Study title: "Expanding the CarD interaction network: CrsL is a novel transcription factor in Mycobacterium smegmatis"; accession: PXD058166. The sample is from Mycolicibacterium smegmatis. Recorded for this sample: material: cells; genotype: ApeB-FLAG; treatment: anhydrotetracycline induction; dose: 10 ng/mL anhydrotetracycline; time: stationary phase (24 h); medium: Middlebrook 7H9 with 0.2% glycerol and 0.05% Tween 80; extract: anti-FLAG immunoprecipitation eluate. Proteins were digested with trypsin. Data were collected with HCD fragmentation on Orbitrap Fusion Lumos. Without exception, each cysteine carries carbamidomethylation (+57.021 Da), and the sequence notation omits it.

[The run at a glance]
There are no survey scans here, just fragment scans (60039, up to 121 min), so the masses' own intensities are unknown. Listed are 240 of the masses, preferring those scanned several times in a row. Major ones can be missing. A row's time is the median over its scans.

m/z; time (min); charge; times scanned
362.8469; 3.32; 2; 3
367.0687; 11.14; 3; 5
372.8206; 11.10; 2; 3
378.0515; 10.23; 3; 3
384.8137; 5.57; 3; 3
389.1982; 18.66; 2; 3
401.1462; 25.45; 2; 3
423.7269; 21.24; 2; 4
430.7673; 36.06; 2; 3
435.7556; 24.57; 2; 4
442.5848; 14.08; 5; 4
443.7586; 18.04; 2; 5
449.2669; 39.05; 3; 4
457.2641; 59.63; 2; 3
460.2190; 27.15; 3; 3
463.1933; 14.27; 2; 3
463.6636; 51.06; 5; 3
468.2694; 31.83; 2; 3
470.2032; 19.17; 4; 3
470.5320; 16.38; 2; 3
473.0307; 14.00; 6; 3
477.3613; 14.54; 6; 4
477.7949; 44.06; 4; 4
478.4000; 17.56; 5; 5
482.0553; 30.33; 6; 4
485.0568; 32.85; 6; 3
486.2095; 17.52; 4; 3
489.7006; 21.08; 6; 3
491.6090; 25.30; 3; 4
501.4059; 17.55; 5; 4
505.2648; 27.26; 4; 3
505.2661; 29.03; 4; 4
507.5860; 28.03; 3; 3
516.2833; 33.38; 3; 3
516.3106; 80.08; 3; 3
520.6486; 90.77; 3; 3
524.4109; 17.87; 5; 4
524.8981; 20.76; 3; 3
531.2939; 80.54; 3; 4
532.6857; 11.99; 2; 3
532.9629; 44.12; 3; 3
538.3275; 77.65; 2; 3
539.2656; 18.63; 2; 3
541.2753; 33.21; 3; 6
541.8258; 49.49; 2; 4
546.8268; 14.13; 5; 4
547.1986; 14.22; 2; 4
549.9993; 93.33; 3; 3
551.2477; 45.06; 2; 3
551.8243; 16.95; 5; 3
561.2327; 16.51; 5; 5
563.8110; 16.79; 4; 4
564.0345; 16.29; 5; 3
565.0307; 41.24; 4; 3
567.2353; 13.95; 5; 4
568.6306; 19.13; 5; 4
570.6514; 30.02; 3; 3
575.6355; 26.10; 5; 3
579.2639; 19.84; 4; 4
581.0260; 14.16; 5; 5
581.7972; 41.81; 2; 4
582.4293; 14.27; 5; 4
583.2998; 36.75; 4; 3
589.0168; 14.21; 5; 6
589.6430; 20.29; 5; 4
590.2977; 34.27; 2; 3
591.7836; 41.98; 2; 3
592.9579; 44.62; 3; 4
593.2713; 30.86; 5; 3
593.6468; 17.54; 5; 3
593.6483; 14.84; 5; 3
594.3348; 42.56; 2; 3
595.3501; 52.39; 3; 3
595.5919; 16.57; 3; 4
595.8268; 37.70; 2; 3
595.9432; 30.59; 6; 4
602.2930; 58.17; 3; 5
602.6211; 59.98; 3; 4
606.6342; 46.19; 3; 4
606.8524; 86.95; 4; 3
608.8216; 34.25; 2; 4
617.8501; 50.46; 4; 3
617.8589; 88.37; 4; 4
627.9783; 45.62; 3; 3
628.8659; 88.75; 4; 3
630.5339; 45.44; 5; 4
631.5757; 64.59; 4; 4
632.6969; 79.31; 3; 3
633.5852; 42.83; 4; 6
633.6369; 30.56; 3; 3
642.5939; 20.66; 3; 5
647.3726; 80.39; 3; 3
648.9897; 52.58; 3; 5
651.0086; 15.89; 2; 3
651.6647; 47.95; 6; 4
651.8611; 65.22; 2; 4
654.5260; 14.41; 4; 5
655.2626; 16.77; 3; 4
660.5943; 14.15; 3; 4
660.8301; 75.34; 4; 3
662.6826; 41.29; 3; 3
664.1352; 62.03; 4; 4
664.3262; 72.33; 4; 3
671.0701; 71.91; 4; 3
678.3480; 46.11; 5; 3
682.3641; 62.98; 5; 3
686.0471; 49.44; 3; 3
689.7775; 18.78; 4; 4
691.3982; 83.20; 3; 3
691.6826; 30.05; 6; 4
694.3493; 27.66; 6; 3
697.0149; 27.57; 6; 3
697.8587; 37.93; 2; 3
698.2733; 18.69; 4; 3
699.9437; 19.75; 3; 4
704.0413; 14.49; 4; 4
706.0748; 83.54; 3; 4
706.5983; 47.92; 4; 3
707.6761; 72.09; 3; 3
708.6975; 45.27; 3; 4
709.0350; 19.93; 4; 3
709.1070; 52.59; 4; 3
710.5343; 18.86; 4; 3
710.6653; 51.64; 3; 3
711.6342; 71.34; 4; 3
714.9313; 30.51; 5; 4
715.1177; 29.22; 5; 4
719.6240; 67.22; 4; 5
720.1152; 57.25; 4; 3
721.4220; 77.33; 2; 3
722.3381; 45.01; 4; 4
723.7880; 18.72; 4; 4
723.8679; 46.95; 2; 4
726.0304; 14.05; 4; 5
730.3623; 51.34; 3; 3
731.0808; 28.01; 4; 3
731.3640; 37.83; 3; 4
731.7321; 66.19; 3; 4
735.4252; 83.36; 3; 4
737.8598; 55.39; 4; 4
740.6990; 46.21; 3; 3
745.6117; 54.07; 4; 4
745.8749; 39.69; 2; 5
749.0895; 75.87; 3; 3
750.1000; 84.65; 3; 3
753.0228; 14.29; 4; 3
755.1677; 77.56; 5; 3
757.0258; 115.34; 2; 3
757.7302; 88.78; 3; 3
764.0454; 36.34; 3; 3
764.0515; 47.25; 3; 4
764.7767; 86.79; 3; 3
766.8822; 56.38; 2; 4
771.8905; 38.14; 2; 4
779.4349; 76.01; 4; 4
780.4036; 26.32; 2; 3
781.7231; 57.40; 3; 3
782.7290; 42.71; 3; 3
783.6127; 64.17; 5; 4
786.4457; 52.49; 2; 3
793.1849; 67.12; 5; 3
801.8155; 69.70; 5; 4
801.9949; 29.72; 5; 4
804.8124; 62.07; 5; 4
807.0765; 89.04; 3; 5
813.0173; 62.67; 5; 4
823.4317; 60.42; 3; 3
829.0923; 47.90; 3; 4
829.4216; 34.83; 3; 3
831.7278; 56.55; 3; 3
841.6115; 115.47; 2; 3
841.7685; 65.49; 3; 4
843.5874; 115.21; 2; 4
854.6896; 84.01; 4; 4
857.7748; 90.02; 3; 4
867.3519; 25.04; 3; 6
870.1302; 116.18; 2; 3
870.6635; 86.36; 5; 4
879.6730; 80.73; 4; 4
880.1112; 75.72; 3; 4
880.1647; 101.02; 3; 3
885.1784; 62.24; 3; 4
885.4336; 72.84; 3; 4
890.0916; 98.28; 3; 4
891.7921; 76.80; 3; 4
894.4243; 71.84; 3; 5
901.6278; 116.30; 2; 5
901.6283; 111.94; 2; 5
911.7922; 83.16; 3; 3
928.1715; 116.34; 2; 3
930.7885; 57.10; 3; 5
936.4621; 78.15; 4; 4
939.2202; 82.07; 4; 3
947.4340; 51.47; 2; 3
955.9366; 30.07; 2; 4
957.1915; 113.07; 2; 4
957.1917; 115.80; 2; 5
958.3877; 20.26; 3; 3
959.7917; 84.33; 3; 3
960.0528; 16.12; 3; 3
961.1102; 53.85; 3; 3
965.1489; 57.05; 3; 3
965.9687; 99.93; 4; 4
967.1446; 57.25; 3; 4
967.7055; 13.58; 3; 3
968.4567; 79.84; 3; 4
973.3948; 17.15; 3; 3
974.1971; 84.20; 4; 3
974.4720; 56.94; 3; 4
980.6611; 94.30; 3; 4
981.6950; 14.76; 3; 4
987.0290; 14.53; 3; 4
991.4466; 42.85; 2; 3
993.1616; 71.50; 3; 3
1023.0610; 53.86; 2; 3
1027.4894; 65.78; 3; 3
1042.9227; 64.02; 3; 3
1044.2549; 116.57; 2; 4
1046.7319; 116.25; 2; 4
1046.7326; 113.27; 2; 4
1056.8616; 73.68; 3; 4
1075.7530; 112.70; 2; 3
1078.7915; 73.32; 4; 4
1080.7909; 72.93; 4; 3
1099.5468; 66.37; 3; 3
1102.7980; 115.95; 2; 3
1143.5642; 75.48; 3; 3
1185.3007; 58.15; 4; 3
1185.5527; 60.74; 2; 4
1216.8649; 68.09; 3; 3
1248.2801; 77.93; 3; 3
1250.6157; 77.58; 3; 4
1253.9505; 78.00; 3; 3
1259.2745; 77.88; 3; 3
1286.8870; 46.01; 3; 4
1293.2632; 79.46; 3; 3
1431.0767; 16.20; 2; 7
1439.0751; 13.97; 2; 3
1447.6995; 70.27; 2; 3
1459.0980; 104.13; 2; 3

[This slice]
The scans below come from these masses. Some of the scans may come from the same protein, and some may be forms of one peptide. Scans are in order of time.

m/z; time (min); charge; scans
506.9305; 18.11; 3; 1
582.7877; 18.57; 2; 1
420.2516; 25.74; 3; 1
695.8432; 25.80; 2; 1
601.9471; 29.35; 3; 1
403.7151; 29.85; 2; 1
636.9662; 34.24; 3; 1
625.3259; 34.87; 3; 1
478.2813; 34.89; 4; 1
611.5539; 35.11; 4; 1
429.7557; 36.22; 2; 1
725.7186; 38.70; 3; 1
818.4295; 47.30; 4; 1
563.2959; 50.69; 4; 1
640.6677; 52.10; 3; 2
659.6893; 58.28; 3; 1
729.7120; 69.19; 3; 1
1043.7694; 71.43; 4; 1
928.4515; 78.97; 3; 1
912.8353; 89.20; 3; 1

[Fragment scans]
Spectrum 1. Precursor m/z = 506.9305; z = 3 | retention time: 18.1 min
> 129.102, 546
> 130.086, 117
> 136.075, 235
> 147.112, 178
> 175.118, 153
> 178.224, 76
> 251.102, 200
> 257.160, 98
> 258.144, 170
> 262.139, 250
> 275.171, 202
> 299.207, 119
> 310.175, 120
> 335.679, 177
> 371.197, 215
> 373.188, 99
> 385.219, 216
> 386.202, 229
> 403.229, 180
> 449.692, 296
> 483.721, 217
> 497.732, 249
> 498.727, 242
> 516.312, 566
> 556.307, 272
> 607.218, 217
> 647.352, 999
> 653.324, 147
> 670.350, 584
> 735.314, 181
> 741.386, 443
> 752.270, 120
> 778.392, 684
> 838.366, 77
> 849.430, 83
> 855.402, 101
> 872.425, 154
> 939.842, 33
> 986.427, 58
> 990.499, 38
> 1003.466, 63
What it could be:
- KAVEQNAMMLQQK (confidence 99%)
Source protein: 35 kDa protein (MSMEG_2695, A0QVU2)
Labelled peaks:
y5: 647.352
y6: 778.392
b6: 670.350
y4: 516.312
y1-H2O: 129.102
b7: 741.386
b5: 556.307
y3-NH3: 386.202
y3-H2O: 385.219
b7²⁺: 371.197
y2: 275.171
y3: 403.229
y1: 147.112
b6²⁺: 335.679
y2-NH3: 258.144
b8: 872.425
b6-NH3: 653.324
b3: 299.207
y1-NH3: 130.086
b8-NH3: 855.402
internal MLQ: 373.188
y2-H2O: 257.160
y7: 849.430
b9: 1003.466

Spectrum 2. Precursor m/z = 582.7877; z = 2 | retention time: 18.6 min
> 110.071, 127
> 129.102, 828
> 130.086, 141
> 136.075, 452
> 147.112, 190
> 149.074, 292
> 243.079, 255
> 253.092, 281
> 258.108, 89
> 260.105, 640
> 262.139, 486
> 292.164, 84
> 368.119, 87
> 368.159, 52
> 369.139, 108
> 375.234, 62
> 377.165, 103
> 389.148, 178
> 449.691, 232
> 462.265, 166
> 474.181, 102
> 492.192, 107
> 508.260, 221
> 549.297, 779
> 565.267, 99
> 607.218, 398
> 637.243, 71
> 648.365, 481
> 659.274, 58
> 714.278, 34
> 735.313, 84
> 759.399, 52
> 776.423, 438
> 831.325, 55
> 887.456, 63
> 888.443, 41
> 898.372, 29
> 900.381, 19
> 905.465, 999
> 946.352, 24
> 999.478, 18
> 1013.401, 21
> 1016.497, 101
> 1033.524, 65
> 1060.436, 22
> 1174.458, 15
What it could be:
- MQEQVSSSLR (confidence 99%)
Source protein: 35 kDa protein (MSMEG_2695, A0QVU2)
Labelled peaks:
y8: 905.465
y5: 549.297
b2: 260.105
y6: 648.365
y7: 776.423
b2-NH3: 243.079
y9-H2O²⁺: 508.260
b3: 389.148
y4: 462.265
y9-NH3: 1016.497
internal QE: 258.108
y9: 1033.524
y8-H2O: 887.456
y3: 375.234
y7-NH3: 759.399
y8-NH3: 888.443

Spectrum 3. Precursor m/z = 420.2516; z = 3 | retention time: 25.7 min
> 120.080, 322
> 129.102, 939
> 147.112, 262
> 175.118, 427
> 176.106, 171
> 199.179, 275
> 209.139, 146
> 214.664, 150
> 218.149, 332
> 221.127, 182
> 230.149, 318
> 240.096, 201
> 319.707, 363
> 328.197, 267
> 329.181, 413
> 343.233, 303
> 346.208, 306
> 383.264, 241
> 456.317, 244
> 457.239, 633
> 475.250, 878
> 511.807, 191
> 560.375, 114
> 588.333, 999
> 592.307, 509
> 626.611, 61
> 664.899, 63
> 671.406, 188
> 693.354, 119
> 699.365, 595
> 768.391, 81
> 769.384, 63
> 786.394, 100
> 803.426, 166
What it could be:
- TKLLSQLEQAK (confidence 99%)
Source protein: 35 kDa protein (MSMEG_2695, A0QVU2)
Labelled peaks:
y5: 588.333
y1-H2O: 129.102
y4: 475.250
y4-H2O: 457.239
y6-NH3: 699.365
y3-NH3: 329.181
y2: 218.149
b2: 230.149
y3: 346.208
b3: 343.233
y3-H2O: 328.197
y1: 147.112
b4: 456.317
b6: 671.406
y7: 803.426
y7-NH3: 786.394

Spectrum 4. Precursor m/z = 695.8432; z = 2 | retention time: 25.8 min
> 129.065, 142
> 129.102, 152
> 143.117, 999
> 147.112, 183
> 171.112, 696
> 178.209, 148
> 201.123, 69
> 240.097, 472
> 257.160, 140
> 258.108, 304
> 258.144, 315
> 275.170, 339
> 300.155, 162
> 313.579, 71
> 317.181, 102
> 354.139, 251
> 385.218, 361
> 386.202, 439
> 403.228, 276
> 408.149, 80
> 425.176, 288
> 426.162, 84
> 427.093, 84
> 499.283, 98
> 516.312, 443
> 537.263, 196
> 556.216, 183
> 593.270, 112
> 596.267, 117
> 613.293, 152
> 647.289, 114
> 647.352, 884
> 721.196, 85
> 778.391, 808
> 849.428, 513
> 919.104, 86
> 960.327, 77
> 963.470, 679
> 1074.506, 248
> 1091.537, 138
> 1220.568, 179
Relative to scan 1, this peptide measures about 128.10 Da lighter. Recurring here: scan 1's y1, y2, y3, y4, y5, y6 and y7. Moved by the same mass: that scan's b3 to 171.112 (b2 here), b7 to 613.293 (b6 here).
What it could be:
- AVEQNAMMLQQK (confidence 99%)
Source protein: 35 kDa protein (MSMEG_2695, A0QVU2)
Labelled peaks:
a2: 143.117
y5: 647.352
y6: 778.391
b2: 171.112
y8: 963.470
y7: 849.428
internal EQ-H2O: 240.097
y4: 516.312
y3-NH3: 386.202
y3-H2O: 385.218
y2: 275.170
y2-NH3: 258.144
internal EQ: 258.108
y3: 403.228
y9-NH3: 1074.506
y1: 147.112
y10: 1220.568
b3: 300.155
y1-H2O: 129.102
b6: 613.293
y2-H2O: 257.160
y9: 1091.537
b6-NH3: 596.267
y4-NH3: 499.283

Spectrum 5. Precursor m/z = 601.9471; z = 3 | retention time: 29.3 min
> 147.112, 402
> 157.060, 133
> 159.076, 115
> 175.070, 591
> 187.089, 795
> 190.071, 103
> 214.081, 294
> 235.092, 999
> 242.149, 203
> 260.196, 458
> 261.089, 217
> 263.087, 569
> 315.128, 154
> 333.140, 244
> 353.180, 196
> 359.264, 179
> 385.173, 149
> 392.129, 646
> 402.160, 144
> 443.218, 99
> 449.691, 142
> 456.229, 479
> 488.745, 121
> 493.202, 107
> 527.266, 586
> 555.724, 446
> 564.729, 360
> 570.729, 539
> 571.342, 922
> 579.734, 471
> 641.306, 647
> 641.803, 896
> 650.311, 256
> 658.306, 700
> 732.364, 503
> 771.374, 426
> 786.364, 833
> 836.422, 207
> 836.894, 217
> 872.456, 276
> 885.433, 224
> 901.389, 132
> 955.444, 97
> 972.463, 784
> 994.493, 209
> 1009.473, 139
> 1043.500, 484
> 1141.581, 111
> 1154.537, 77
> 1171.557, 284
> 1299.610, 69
What it could be:
- MMEIQQASVQMAGHSR (confidence 99%)
Source protein: 35 kDa protein (MSMEG_2695, A0QVU2)
Labelled peaks:
a2: 235.092
y12-NH3²⁺: 641.803
y7: 786.364
y9: 972.463
y6: 658.306
y12-H2O²⁺: 641.306
b3: 392.129
y5: 527.266
b2: 263.087
y10: 1043.500
y4: 456.229
y14²⁺: 771.374
y11: 1171.557
y12²⁺: 650.311
y8: 885.433
internal ME: 261.089
y15²⁺: 836.894
internal IQ: 242.149
y7-NH3²⁺: 385.173
b8-H2O: 901.389
internal AS: 159.076
y8²⁺: 443.218
y9-NH3: 955.444
y11-NH3: 1154.537
y12: 1299.610

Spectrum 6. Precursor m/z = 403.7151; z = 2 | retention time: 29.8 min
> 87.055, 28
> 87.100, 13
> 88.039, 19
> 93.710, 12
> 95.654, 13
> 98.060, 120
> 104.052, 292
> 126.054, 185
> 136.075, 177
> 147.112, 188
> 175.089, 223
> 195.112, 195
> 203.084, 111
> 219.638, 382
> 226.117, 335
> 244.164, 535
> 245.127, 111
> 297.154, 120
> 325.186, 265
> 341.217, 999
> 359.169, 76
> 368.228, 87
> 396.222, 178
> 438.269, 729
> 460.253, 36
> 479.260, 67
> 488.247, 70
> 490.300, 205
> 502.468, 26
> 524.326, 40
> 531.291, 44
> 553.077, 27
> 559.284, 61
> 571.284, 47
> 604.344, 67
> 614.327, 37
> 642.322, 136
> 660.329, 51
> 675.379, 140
What it could be:
- MANPFVK (confidence 98%)
Source protein: 35 kDa protein (MSMEG_2695, A0QVU2)
Labelled peaks:
immonium M: 104.052
a2: 175.089
y4: 490.300
y1: 147.112
y6: 675.379
b2: 203.084
y5: 604.344
immonium N: 87.055
Probably co-isolated: APQVYTIPPPK, 3+, precursor 404.23. Ions: y2 244.164, b3 297.154, y3 341.217, b4 396.222, y4 438.269, b5 559.284, b6 660.329

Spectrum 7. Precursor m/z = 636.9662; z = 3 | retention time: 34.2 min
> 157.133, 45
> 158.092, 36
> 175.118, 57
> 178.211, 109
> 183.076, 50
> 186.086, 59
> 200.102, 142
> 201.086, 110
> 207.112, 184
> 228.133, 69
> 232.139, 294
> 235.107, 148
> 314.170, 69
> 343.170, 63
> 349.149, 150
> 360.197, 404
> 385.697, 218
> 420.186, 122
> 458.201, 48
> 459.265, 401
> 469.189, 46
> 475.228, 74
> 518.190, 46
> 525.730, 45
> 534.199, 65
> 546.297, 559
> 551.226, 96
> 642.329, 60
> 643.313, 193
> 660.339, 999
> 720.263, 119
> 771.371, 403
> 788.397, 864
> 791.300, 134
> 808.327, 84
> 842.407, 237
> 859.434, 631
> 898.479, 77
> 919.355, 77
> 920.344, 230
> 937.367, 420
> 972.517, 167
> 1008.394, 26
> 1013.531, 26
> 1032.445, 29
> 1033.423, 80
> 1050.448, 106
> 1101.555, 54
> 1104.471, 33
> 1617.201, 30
What it could be:
- YANAMGEAELAQNSVQGR (confidence 99%)
Source protein: 35 kDa protein (MSMEG_2695, A0QVU2)
Labelled peaks:
y6: 660.339
y7: 788.397
y8: 859.434
y5: 546.297
b9: 937.367
y3: 360.197
y7-NH3: 771.371
y4: 459.265
y2: 232.139
y8-NH3: 842.407
b9-NH3: 920.344
y7-H2O²⁺: 385.697
y6-NH3: 643.313
a2: 207.112
y9: 972.517
b3: 349.149
b2: 235.107
internal AQ: 200.102
b8-NH3: 791.300
b4: 420.186
b7-NH3: 720.263
internal EA: 201.086
b10: 1050.448
b5: 551.226
b8: 808.327
b10-NH3: 1033.423
b9-H2O: 919.355
internal AEL: 314.170
internal VQ: 228.133
b5-NH3: 534.199
y3-NH3: 343.170
y6-H2O: 642.329
internal AN: 186.086
y1: 175.118
y10: 1101.555
internal EA-H2O: 183.076
y1-NH3: 158.092
b11-NH3: 1104.471
b10-H2O: 1032.445

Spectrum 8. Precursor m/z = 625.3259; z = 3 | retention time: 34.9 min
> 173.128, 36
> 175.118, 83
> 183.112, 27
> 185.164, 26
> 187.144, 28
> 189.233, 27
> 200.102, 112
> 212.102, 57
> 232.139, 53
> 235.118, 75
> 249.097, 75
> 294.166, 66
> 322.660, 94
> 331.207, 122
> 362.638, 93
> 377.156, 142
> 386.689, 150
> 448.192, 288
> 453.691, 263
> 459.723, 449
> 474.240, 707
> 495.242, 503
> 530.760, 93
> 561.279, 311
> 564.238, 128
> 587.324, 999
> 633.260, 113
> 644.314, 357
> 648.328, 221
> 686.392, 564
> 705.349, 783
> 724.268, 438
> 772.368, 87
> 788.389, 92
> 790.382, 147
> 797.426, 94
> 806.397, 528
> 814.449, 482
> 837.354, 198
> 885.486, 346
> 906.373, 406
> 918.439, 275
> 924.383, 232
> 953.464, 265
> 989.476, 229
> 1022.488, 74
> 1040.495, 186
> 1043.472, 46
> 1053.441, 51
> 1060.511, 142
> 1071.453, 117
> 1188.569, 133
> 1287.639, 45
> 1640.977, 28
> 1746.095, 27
What it could be:
- (pyro)-QHQALTQQAAQVIGNQR (confidence 99%)
Source protein: 35 kDa protein (MSMEG_2695, A0QVU2)
Labelled peaks:
y5: 587.324
y4: 474.240
y6: 686.392
b9²⁺: 495.242
y7: 814.449
b8²⁺: 459.723
y8: 885.486
b5: 561.279
b4: 448.192
b8: 918.439
b9: 989.476
b7-H2O²⁺: 386.689
b7: 790.382
b3: 377.156
b10: 1060.511
b11: 1188.569
internal QA: 200.102
b6-H2O²⁺: 322.660
y7-NH3: 797.426
b10²⁺: 530.760
b7-H2O: 772.368
y1: 175.118
b2: 249.097
y5²⁺: 294.166
b12: 1287.639

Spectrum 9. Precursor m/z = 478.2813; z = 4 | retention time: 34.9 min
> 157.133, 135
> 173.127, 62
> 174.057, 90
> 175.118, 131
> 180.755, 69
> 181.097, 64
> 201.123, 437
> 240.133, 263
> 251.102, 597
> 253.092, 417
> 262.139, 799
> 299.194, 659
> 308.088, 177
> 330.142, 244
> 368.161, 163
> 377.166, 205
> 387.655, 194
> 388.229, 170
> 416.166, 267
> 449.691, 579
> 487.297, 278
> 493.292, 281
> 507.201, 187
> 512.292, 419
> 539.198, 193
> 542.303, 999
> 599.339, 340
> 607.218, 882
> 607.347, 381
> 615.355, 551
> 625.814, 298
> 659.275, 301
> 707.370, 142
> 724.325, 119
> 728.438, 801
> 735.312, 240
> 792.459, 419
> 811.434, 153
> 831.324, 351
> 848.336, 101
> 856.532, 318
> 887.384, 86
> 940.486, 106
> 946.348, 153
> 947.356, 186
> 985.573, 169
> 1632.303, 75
What it could be:
- LNRQLADIEKLQVNVR via the M+1 peak (confidence 99%)
Source protein: 35 kDa protein (MSMEG_2695, A0QVU2)
Labelled peaks:
y6: 728.438
y5: 615.355
b4: 512.292
y10²⁺: 607.347
y15³⁺: 599.339
y7: 856.532
y8²⁺: 493.292
y4: 487.297
y3: 388.229
y8: 985.573
b7: 811.434
y1: 175.118

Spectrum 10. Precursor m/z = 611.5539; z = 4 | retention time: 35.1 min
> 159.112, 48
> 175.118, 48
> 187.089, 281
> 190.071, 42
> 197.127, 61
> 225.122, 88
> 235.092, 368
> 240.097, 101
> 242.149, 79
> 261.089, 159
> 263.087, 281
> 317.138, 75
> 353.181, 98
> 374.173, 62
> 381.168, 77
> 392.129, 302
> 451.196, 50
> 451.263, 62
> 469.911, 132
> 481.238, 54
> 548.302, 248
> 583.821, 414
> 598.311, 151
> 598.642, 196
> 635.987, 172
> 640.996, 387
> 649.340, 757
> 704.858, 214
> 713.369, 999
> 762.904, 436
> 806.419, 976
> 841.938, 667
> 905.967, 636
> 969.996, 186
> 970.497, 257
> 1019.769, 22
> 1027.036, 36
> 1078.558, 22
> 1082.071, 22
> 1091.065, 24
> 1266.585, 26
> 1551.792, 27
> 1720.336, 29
Against scan 5, the neutral mass is about 639.37 Da heavier. Recurring here: that scan's b2 and b3. Moved by the same mass, divided by the ion's charge: that scan's y8²⁺ to 762.904 (y13²⁺ here), y12²⁺ to 969.996 (y17²⁺ here), y14²⁺ to 1091.065 (y19²⁺ here).
What it could be:
- MMEIQQASVQMAGHSRLEQIR (confidence 99%)
Source protein: 35 kDa protein (MSMEG_2695, A0QVU2)
Labelled peaks:
y12²⁺: 713.369
y14²⁺: 806.419
y11²⁺: 649.340
y15²⁺: 841.938
y16²⁺: 905.967
y13²⁺: 762.904
y10²⁺: 583.821
a2: 235.092
b3: 392.129
b2: 263.087
y17²⁺+i: 970.497
y9²⁺: 548.302
y12-NH3²⁺: 704.858
y17²⁺: 969.996
internal ME: 261.089
internal IQ: 242.149
internal MEI: 374.173
y7²⁺: 451.263
y1: 175.118
y19²⁺: 1091.065

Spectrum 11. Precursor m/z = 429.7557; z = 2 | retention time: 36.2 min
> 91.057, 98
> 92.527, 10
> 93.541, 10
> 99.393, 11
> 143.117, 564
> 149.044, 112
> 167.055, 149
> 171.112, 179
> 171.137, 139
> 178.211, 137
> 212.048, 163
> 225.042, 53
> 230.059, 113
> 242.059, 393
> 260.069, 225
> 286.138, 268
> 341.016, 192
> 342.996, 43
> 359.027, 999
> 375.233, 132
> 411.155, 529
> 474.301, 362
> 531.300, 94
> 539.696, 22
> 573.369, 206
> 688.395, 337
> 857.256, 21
What it could be:
- GLDVVSLR (confidence 99%)
Source protein: NADH ubiquinone oxidoreductase subunit 5 (MSMEG_0848, A0QQR3)
Labelled peaks:
a2: 143.117
y4: 474.301
y6: 688.395
b3: 286.138
y5: 573.369
b2: 171.112
y3: 375.233

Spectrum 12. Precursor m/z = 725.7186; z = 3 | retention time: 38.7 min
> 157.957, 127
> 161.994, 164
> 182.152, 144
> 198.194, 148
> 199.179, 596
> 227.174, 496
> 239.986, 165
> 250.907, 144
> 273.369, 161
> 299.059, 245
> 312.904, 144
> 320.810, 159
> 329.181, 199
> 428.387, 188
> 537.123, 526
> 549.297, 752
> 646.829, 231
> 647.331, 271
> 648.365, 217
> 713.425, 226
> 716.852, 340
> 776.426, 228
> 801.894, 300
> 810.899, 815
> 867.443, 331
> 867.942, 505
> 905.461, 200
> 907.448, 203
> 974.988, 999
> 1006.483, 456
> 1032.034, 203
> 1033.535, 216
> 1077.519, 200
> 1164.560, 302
Relative to scan 2, the neutral mass is about 1010.57 Da heavier. Shared peaks include scan 2's y5, y6, y7, y8 and y9.
What it could be:
- LLSQLEQAKMQEQVSSSLR (confidence 99%)
Source protein: 35 kDa protein (MSMEG_2695, A0QVU2)
Labelled peaks:
y17²⁺: 974.988
y14²⁺: 810.899
y5: 549.297
a2: 199.179
y15²⁺+i: 867.942
b2: 227.174
y15²⁺: 867.443
y10: 1164.560
y14-H2O²⁺: 801.894
y11²⁺+i: 647.331
y11²⁺: 646.829
y7: 776.426
y6: 648.365
y9: 1033.535
y8: 905.461
internal LSQ: 329.181

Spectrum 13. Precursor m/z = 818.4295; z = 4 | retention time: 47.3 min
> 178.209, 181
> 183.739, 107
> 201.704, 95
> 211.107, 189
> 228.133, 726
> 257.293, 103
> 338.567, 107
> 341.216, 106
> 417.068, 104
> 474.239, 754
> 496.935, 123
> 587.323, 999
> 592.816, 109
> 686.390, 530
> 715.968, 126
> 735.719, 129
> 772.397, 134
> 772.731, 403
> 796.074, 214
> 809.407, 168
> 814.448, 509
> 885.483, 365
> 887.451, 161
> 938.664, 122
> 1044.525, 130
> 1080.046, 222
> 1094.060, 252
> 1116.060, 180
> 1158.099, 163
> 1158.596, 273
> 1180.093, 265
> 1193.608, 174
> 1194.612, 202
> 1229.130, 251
Against scan 8, this peptide measures about 1396.73 Da heavier. Shared peaks include scan 8's y4, y5, y6, y7 and y8. Moved by the same mass, divided by the ion's charge: scan 8's b8²⁺ to 1158.099 (b20²⁺ here), b9²⁺ to 1193.608 (b21²⁺ here), b10²⁺ to 1229.130 (b22²⁺ here).
What it could be:
- VQIQQAIEDAQRQHQALTQQAAQVIGNQR (confidence 90%)
Source protein: 35 kDa protein (MSMEG_2695, A0QVU2)
Labelled peaks:
y5: 587.323
y4: 474.239
b2: 228.133
y6: 686.390
y7: 814.448
y8: 885.483
b20²⁺+i: 1158.596
b19²⁺: 1094.060
b22²⁺: 1229.130
b21³⁺: 796.074
b2-NH3: 211.107
b21²⁺: 1193.608
b20²⁺: 1158.099
b15²⁺: 887.451
b20³⁺: 772.397
b3: 341.216

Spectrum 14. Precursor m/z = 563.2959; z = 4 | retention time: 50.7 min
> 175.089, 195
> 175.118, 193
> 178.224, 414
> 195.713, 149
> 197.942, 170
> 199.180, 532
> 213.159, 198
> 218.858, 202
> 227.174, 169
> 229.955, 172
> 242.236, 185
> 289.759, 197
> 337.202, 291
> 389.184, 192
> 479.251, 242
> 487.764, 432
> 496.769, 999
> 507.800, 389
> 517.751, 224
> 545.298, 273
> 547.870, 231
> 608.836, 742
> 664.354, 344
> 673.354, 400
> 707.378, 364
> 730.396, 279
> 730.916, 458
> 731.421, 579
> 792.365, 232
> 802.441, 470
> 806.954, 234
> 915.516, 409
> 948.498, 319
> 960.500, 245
What it could be:
- MAKFQADLEAMVLEKDAALR (confidence 99%)
Source protein: N5-carboxyaminoimidazole ribonucleotide mutase (purE, I7G6I4)
Labelled peaks:
y11²⁺: 608.836
y7: 802.441
y8: 915.516
y12²⁺: 673.354
y9²⁺: 507.800
y12-H2O²⁺: 664.354
y6²⁺: 337.202
y5: 545.298
y17²⁺: 960.500
b7: 792.365
b9²⁺: 517.751
a2: 175.089
y1: 175.118

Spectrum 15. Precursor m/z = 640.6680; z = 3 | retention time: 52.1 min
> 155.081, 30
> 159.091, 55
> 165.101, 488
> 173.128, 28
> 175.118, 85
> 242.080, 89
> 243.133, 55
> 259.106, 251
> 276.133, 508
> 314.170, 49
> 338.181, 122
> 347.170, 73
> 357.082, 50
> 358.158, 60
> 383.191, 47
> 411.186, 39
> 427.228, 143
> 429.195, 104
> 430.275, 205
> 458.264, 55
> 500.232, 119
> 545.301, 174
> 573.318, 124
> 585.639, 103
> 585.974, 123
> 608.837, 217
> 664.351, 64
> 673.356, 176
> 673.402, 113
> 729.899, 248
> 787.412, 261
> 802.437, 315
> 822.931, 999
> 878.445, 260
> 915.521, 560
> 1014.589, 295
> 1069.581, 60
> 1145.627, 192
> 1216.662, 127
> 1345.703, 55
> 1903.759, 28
Relative to scan 14, this peptide measures about 330.17 Da lighter. Shared peaks include scan 14's y1, y5, y7, y8, y11²⁺ and y12²⁺.
What it could be:
- FQADLEAMVLEKDAALR (confidence 99%)
Source protein: N5-carboxyaminoimidazole ribonucleotide mutase (purE, I7G6I4)
Labelled peaks:
y15²⁺: 822.931
y8: 915.521
b2: 276.133
y7: 802.437
y9: 1014.589
y14²⁺: 787.412
y16-NH3²⁺: 878.445
b2-NH3: 259.106
y13²⁺: 729.899
y11²⁺: 608.837
y4: 430.275
y10: 1145.627
y12²⁺: 673.356
y5: 545.301
y11: 1216.662
y10²⁺: 573.318
y6: 673.402
internal ADLE: 429.195
y1: 175.118
b3: 347.170
y12-H2O²⁺: 664.351
internal DLE: 358.158
y12: 1345.703
y8²⁺: 458.264
internal LE: 243.133
internal LEA: 314.170

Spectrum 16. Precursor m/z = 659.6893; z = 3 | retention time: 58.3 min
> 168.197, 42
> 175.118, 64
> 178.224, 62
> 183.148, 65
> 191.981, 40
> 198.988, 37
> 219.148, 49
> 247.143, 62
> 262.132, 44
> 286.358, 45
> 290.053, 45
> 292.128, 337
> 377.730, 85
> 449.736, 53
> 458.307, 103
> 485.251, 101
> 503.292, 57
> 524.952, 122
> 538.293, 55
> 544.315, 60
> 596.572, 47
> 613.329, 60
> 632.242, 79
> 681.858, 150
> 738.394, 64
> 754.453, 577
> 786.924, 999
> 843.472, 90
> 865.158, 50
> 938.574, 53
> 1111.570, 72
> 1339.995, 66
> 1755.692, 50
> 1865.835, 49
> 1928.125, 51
What it could be:
- SGFLPLGNADRIYDAVIR (confidence 90%)
Source protein: NADH ubiquinone oxidoreductase subunit 5 (MSMEG_0848, A0QQR3)
Labelled peaks:
y14²⁺: 786.924
b3: 292.128
y12²⁺: 681.858
y4: 458.307
y15²⁺: 843.472
y13²⁺: 738.394
y1: 175.118
y8²⁺: 503.292

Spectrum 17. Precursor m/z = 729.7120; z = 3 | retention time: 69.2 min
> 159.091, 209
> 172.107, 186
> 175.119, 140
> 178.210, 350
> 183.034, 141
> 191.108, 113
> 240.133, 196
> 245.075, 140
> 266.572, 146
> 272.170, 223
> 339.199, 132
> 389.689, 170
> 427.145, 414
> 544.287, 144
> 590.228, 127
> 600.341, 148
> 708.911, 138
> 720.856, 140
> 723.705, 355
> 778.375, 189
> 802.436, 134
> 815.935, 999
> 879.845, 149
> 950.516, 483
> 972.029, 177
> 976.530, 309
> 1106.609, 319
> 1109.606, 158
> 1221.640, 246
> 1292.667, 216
What it could be:
- QAEDLPAAVADGVAQFFGKPR (confidence 90%)
Source protein: Channel protein, hemolysin III family protein (MSMEG_5257, A0R2W5)
Labelled peaks:
y16²⁺: 815.935
y8: 950.516
b4-NH3: 427.145
precursor-H2O³⁺: 723.705
y10: 1106.609
y11: 1221.640
y2: 272.170
y12: 1292.667
internal PAA: 240.133
b8-H2O: 778.375
a2: 172.107
internal ED: 245.075
y1: 175.119
internal PAAV: 339.199

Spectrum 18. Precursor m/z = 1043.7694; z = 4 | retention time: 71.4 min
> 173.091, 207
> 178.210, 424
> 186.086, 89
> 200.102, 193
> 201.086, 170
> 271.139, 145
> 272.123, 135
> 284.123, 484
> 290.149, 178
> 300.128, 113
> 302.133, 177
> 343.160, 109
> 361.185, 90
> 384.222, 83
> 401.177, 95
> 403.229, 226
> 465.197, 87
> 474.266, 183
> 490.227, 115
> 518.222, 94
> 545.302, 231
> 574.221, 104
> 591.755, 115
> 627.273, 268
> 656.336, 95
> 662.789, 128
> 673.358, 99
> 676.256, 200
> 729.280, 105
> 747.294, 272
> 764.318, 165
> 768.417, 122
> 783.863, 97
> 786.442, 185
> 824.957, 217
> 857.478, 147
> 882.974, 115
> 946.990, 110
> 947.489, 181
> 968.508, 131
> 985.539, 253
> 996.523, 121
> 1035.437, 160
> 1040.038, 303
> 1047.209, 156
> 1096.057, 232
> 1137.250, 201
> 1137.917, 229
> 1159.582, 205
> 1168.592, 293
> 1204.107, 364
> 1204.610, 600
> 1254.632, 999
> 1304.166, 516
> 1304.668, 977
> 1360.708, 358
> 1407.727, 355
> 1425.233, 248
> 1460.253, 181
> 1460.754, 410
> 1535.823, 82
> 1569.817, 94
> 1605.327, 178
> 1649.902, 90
What it could be:
- ATEYNNAAEAFAAQLVTAEQSVEDLKGLHDQALQAAGQAK (confidence 99%)
Source protein: 35 kDa protein (MSMEG_2695, A0QVU2)
Labelled peaks:
y24²⁺: 1254.632
y25²⁺+i: 1304.668
y23²⁺+i: 1204.610
y25²⁺: 1304.166
b3-H2O: 284.123
y28²⁺+i: 1460.754
y23²⁺: 1204.107
y26²⁺: 1360.708
y14: 1407.727
y20²⁺: 1040.038
y22²⁺: 1168.592
b7-NH3: 747.294
y10: 985.539
y6: 545.302
y4: 403.229
y16²⁺: 824.957
b2: 173.091
y22-H2O²⁺: 1159.582
b6-NH3: 676.256
internal AQ: 200.102
y8: 786.442
y5: 474.266
y28²⁺: 1460.253
y18²⁺+i: 947.489
internal AFA: 290.149
b3: 302.133
internal AE: 201.086
b7: 764.318
b10: 1035.437
y9: 857.478
internal AAQ: 271.139
internal AAE: 272.123
y10-NH3: 968.508
y15²⁺: 768.417
y19²⁺: 996.523
internal NNA: 300.128
y18²⁺: 946.990
internal AAEA: 343.160
y7: 673.358
y7-NH3: 656.336
internal AFAA: 361.185
internal NA: 186.086
b4: 465.197
internal AAQL: 384.222
y15: 1535.823

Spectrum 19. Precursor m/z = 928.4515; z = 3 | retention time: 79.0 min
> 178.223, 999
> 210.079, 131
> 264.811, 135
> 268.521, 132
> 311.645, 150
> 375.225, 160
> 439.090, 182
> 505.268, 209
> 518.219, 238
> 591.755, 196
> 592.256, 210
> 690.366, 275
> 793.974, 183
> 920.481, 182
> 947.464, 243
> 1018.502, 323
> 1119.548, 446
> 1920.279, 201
What it could be:
- ATEYNNAAEAFAAQLVTAEQSVEDLK (confidence 60%)
- anything else (confidence 40%)
Source protein: 35 kDa protein (MSMEG_2695, A0QVU2), if the peptide is right
Labelled peaks:
y10: 1119.548
y9: 1018.502
y6: 690.366
y8: 947.464
y3: 375.225

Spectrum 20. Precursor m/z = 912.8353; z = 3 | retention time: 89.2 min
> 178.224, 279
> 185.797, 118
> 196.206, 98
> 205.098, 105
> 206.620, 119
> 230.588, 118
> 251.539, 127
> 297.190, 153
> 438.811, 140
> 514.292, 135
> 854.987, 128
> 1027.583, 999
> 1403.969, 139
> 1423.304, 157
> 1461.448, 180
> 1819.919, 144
What it could be:
- LDGLDSLLSIVQMPAGVPVATVSIGGAR (confidence 60%)
- anything else (confidence 40%)
Source protein: N5-carboxyaminoimidazole ribonucleotide mutase (purE, I7G6I4), if the peptide is right
Labelled peaks:
b10: 1027.583
y11²⁺: 514.292

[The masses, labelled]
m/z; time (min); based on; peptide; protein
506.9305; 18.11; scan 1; KAVEQNAMMLQQK; 35 kDa protein (A0QVU2)
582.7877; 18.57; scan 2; MQEQVSSSLR; 35 kDa protein (A0QVU2)
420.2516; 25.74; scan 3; TKLLSQLEQAK; 35 kDa protein (A0QVU2)
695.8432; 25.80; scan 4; AVEQNAMMLQQK; 35 kDa protein (A0QVU2)
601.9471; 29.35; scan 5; MMEIQQASVQMAGHSR; 35 kDa protein (A0QVU2)
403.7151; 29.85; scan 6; MANPFVK; 35 kDa protein (A0QVU2)
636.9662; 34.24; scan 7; YANAMGEAELAQNSVQGR; 35 kDa protein (A0QVU2)
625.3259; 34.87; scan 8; (pyro)-QHQALTQQAAQVIGNQR; 35 kDa protein (A0QVU2)
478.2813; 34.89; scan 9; LNRQLADIEKLQVNVR via the M+1 peak; 35 kDa protein (A0QVU2)
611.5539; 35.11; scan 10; MMEIQQASVQMAGHSRLEQIR; 35 kDa protein (A0QVU2)
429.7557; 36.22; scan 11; GLDVVSLR; NADH ubiquinone oxidoreductase subunit 5 (A0QQR3)
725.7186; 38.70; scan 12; LLSQLEQAKMQEQVSSSLR; 35 kDa protein (A0QVU2)
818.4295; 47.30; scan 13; VQIQQAIEDAQRQHQALTQQAAQVIGNQR; 35 kDa protein (A0QVU2)
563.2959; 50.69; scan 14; MAKFQADLEAMVLEKDAALR; purE
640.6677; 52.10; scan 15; FQADLEAMVLEKDAALR; purE
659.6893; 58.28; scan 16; SGFLPLGNADRIYDAVIR; NADH ubiquinone oxidoreductase subunit 5 (A0QQR3)
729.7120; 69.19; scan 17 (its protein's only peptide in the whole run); QAEDLPAAVADGVAQFFGKPR; Channel protein, hemolysin III family protein (A0R2W5) (rests on one peptide)
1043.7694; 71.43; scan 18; ATEYNNAAEAFAAQLVTAEQSVEDLKGLHDQALQAAGQAK; 35 kDa protein (A0QVU2)
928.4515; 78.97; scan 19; ATEYNNAAEAFAAQLVTAEQSVEDLK (uncertain); 35 kDa protein (A0QVU2), if the peptide is right
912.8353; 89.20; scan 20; LDGLDSLLSIVQMPAGVPVATVSIGGAR (uncertain); purE, if the peptide is right

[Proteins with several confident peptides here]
- Scans 1, 2, 3, 4, 5, 6, 7, 8, 9, 10, 12, 13 and 18: 13 peptides of 35 kDa protein (MSMEG_2695, A0QVU2). These scans cover residues 1-7, 28-56, 62-77, 95-147, 152-172 and 197-235 of its 279 residues. Scan 19 may belong here too.
- Scans 11 and 16: 2 peptides of NADH ubiquinone oxidoreductase subunit 5 (MSMEG_0848, A0QQR3). These scans cover residues 563-588 of its 993 residues.
- Scans 14 and 15: 2 peptides of N5-carboxyaminoimidazole ribonucleotide mutase (purE, I7G6I4). These scans cover residues 143-162 of its 169 residues. Scan 20 may belong here too.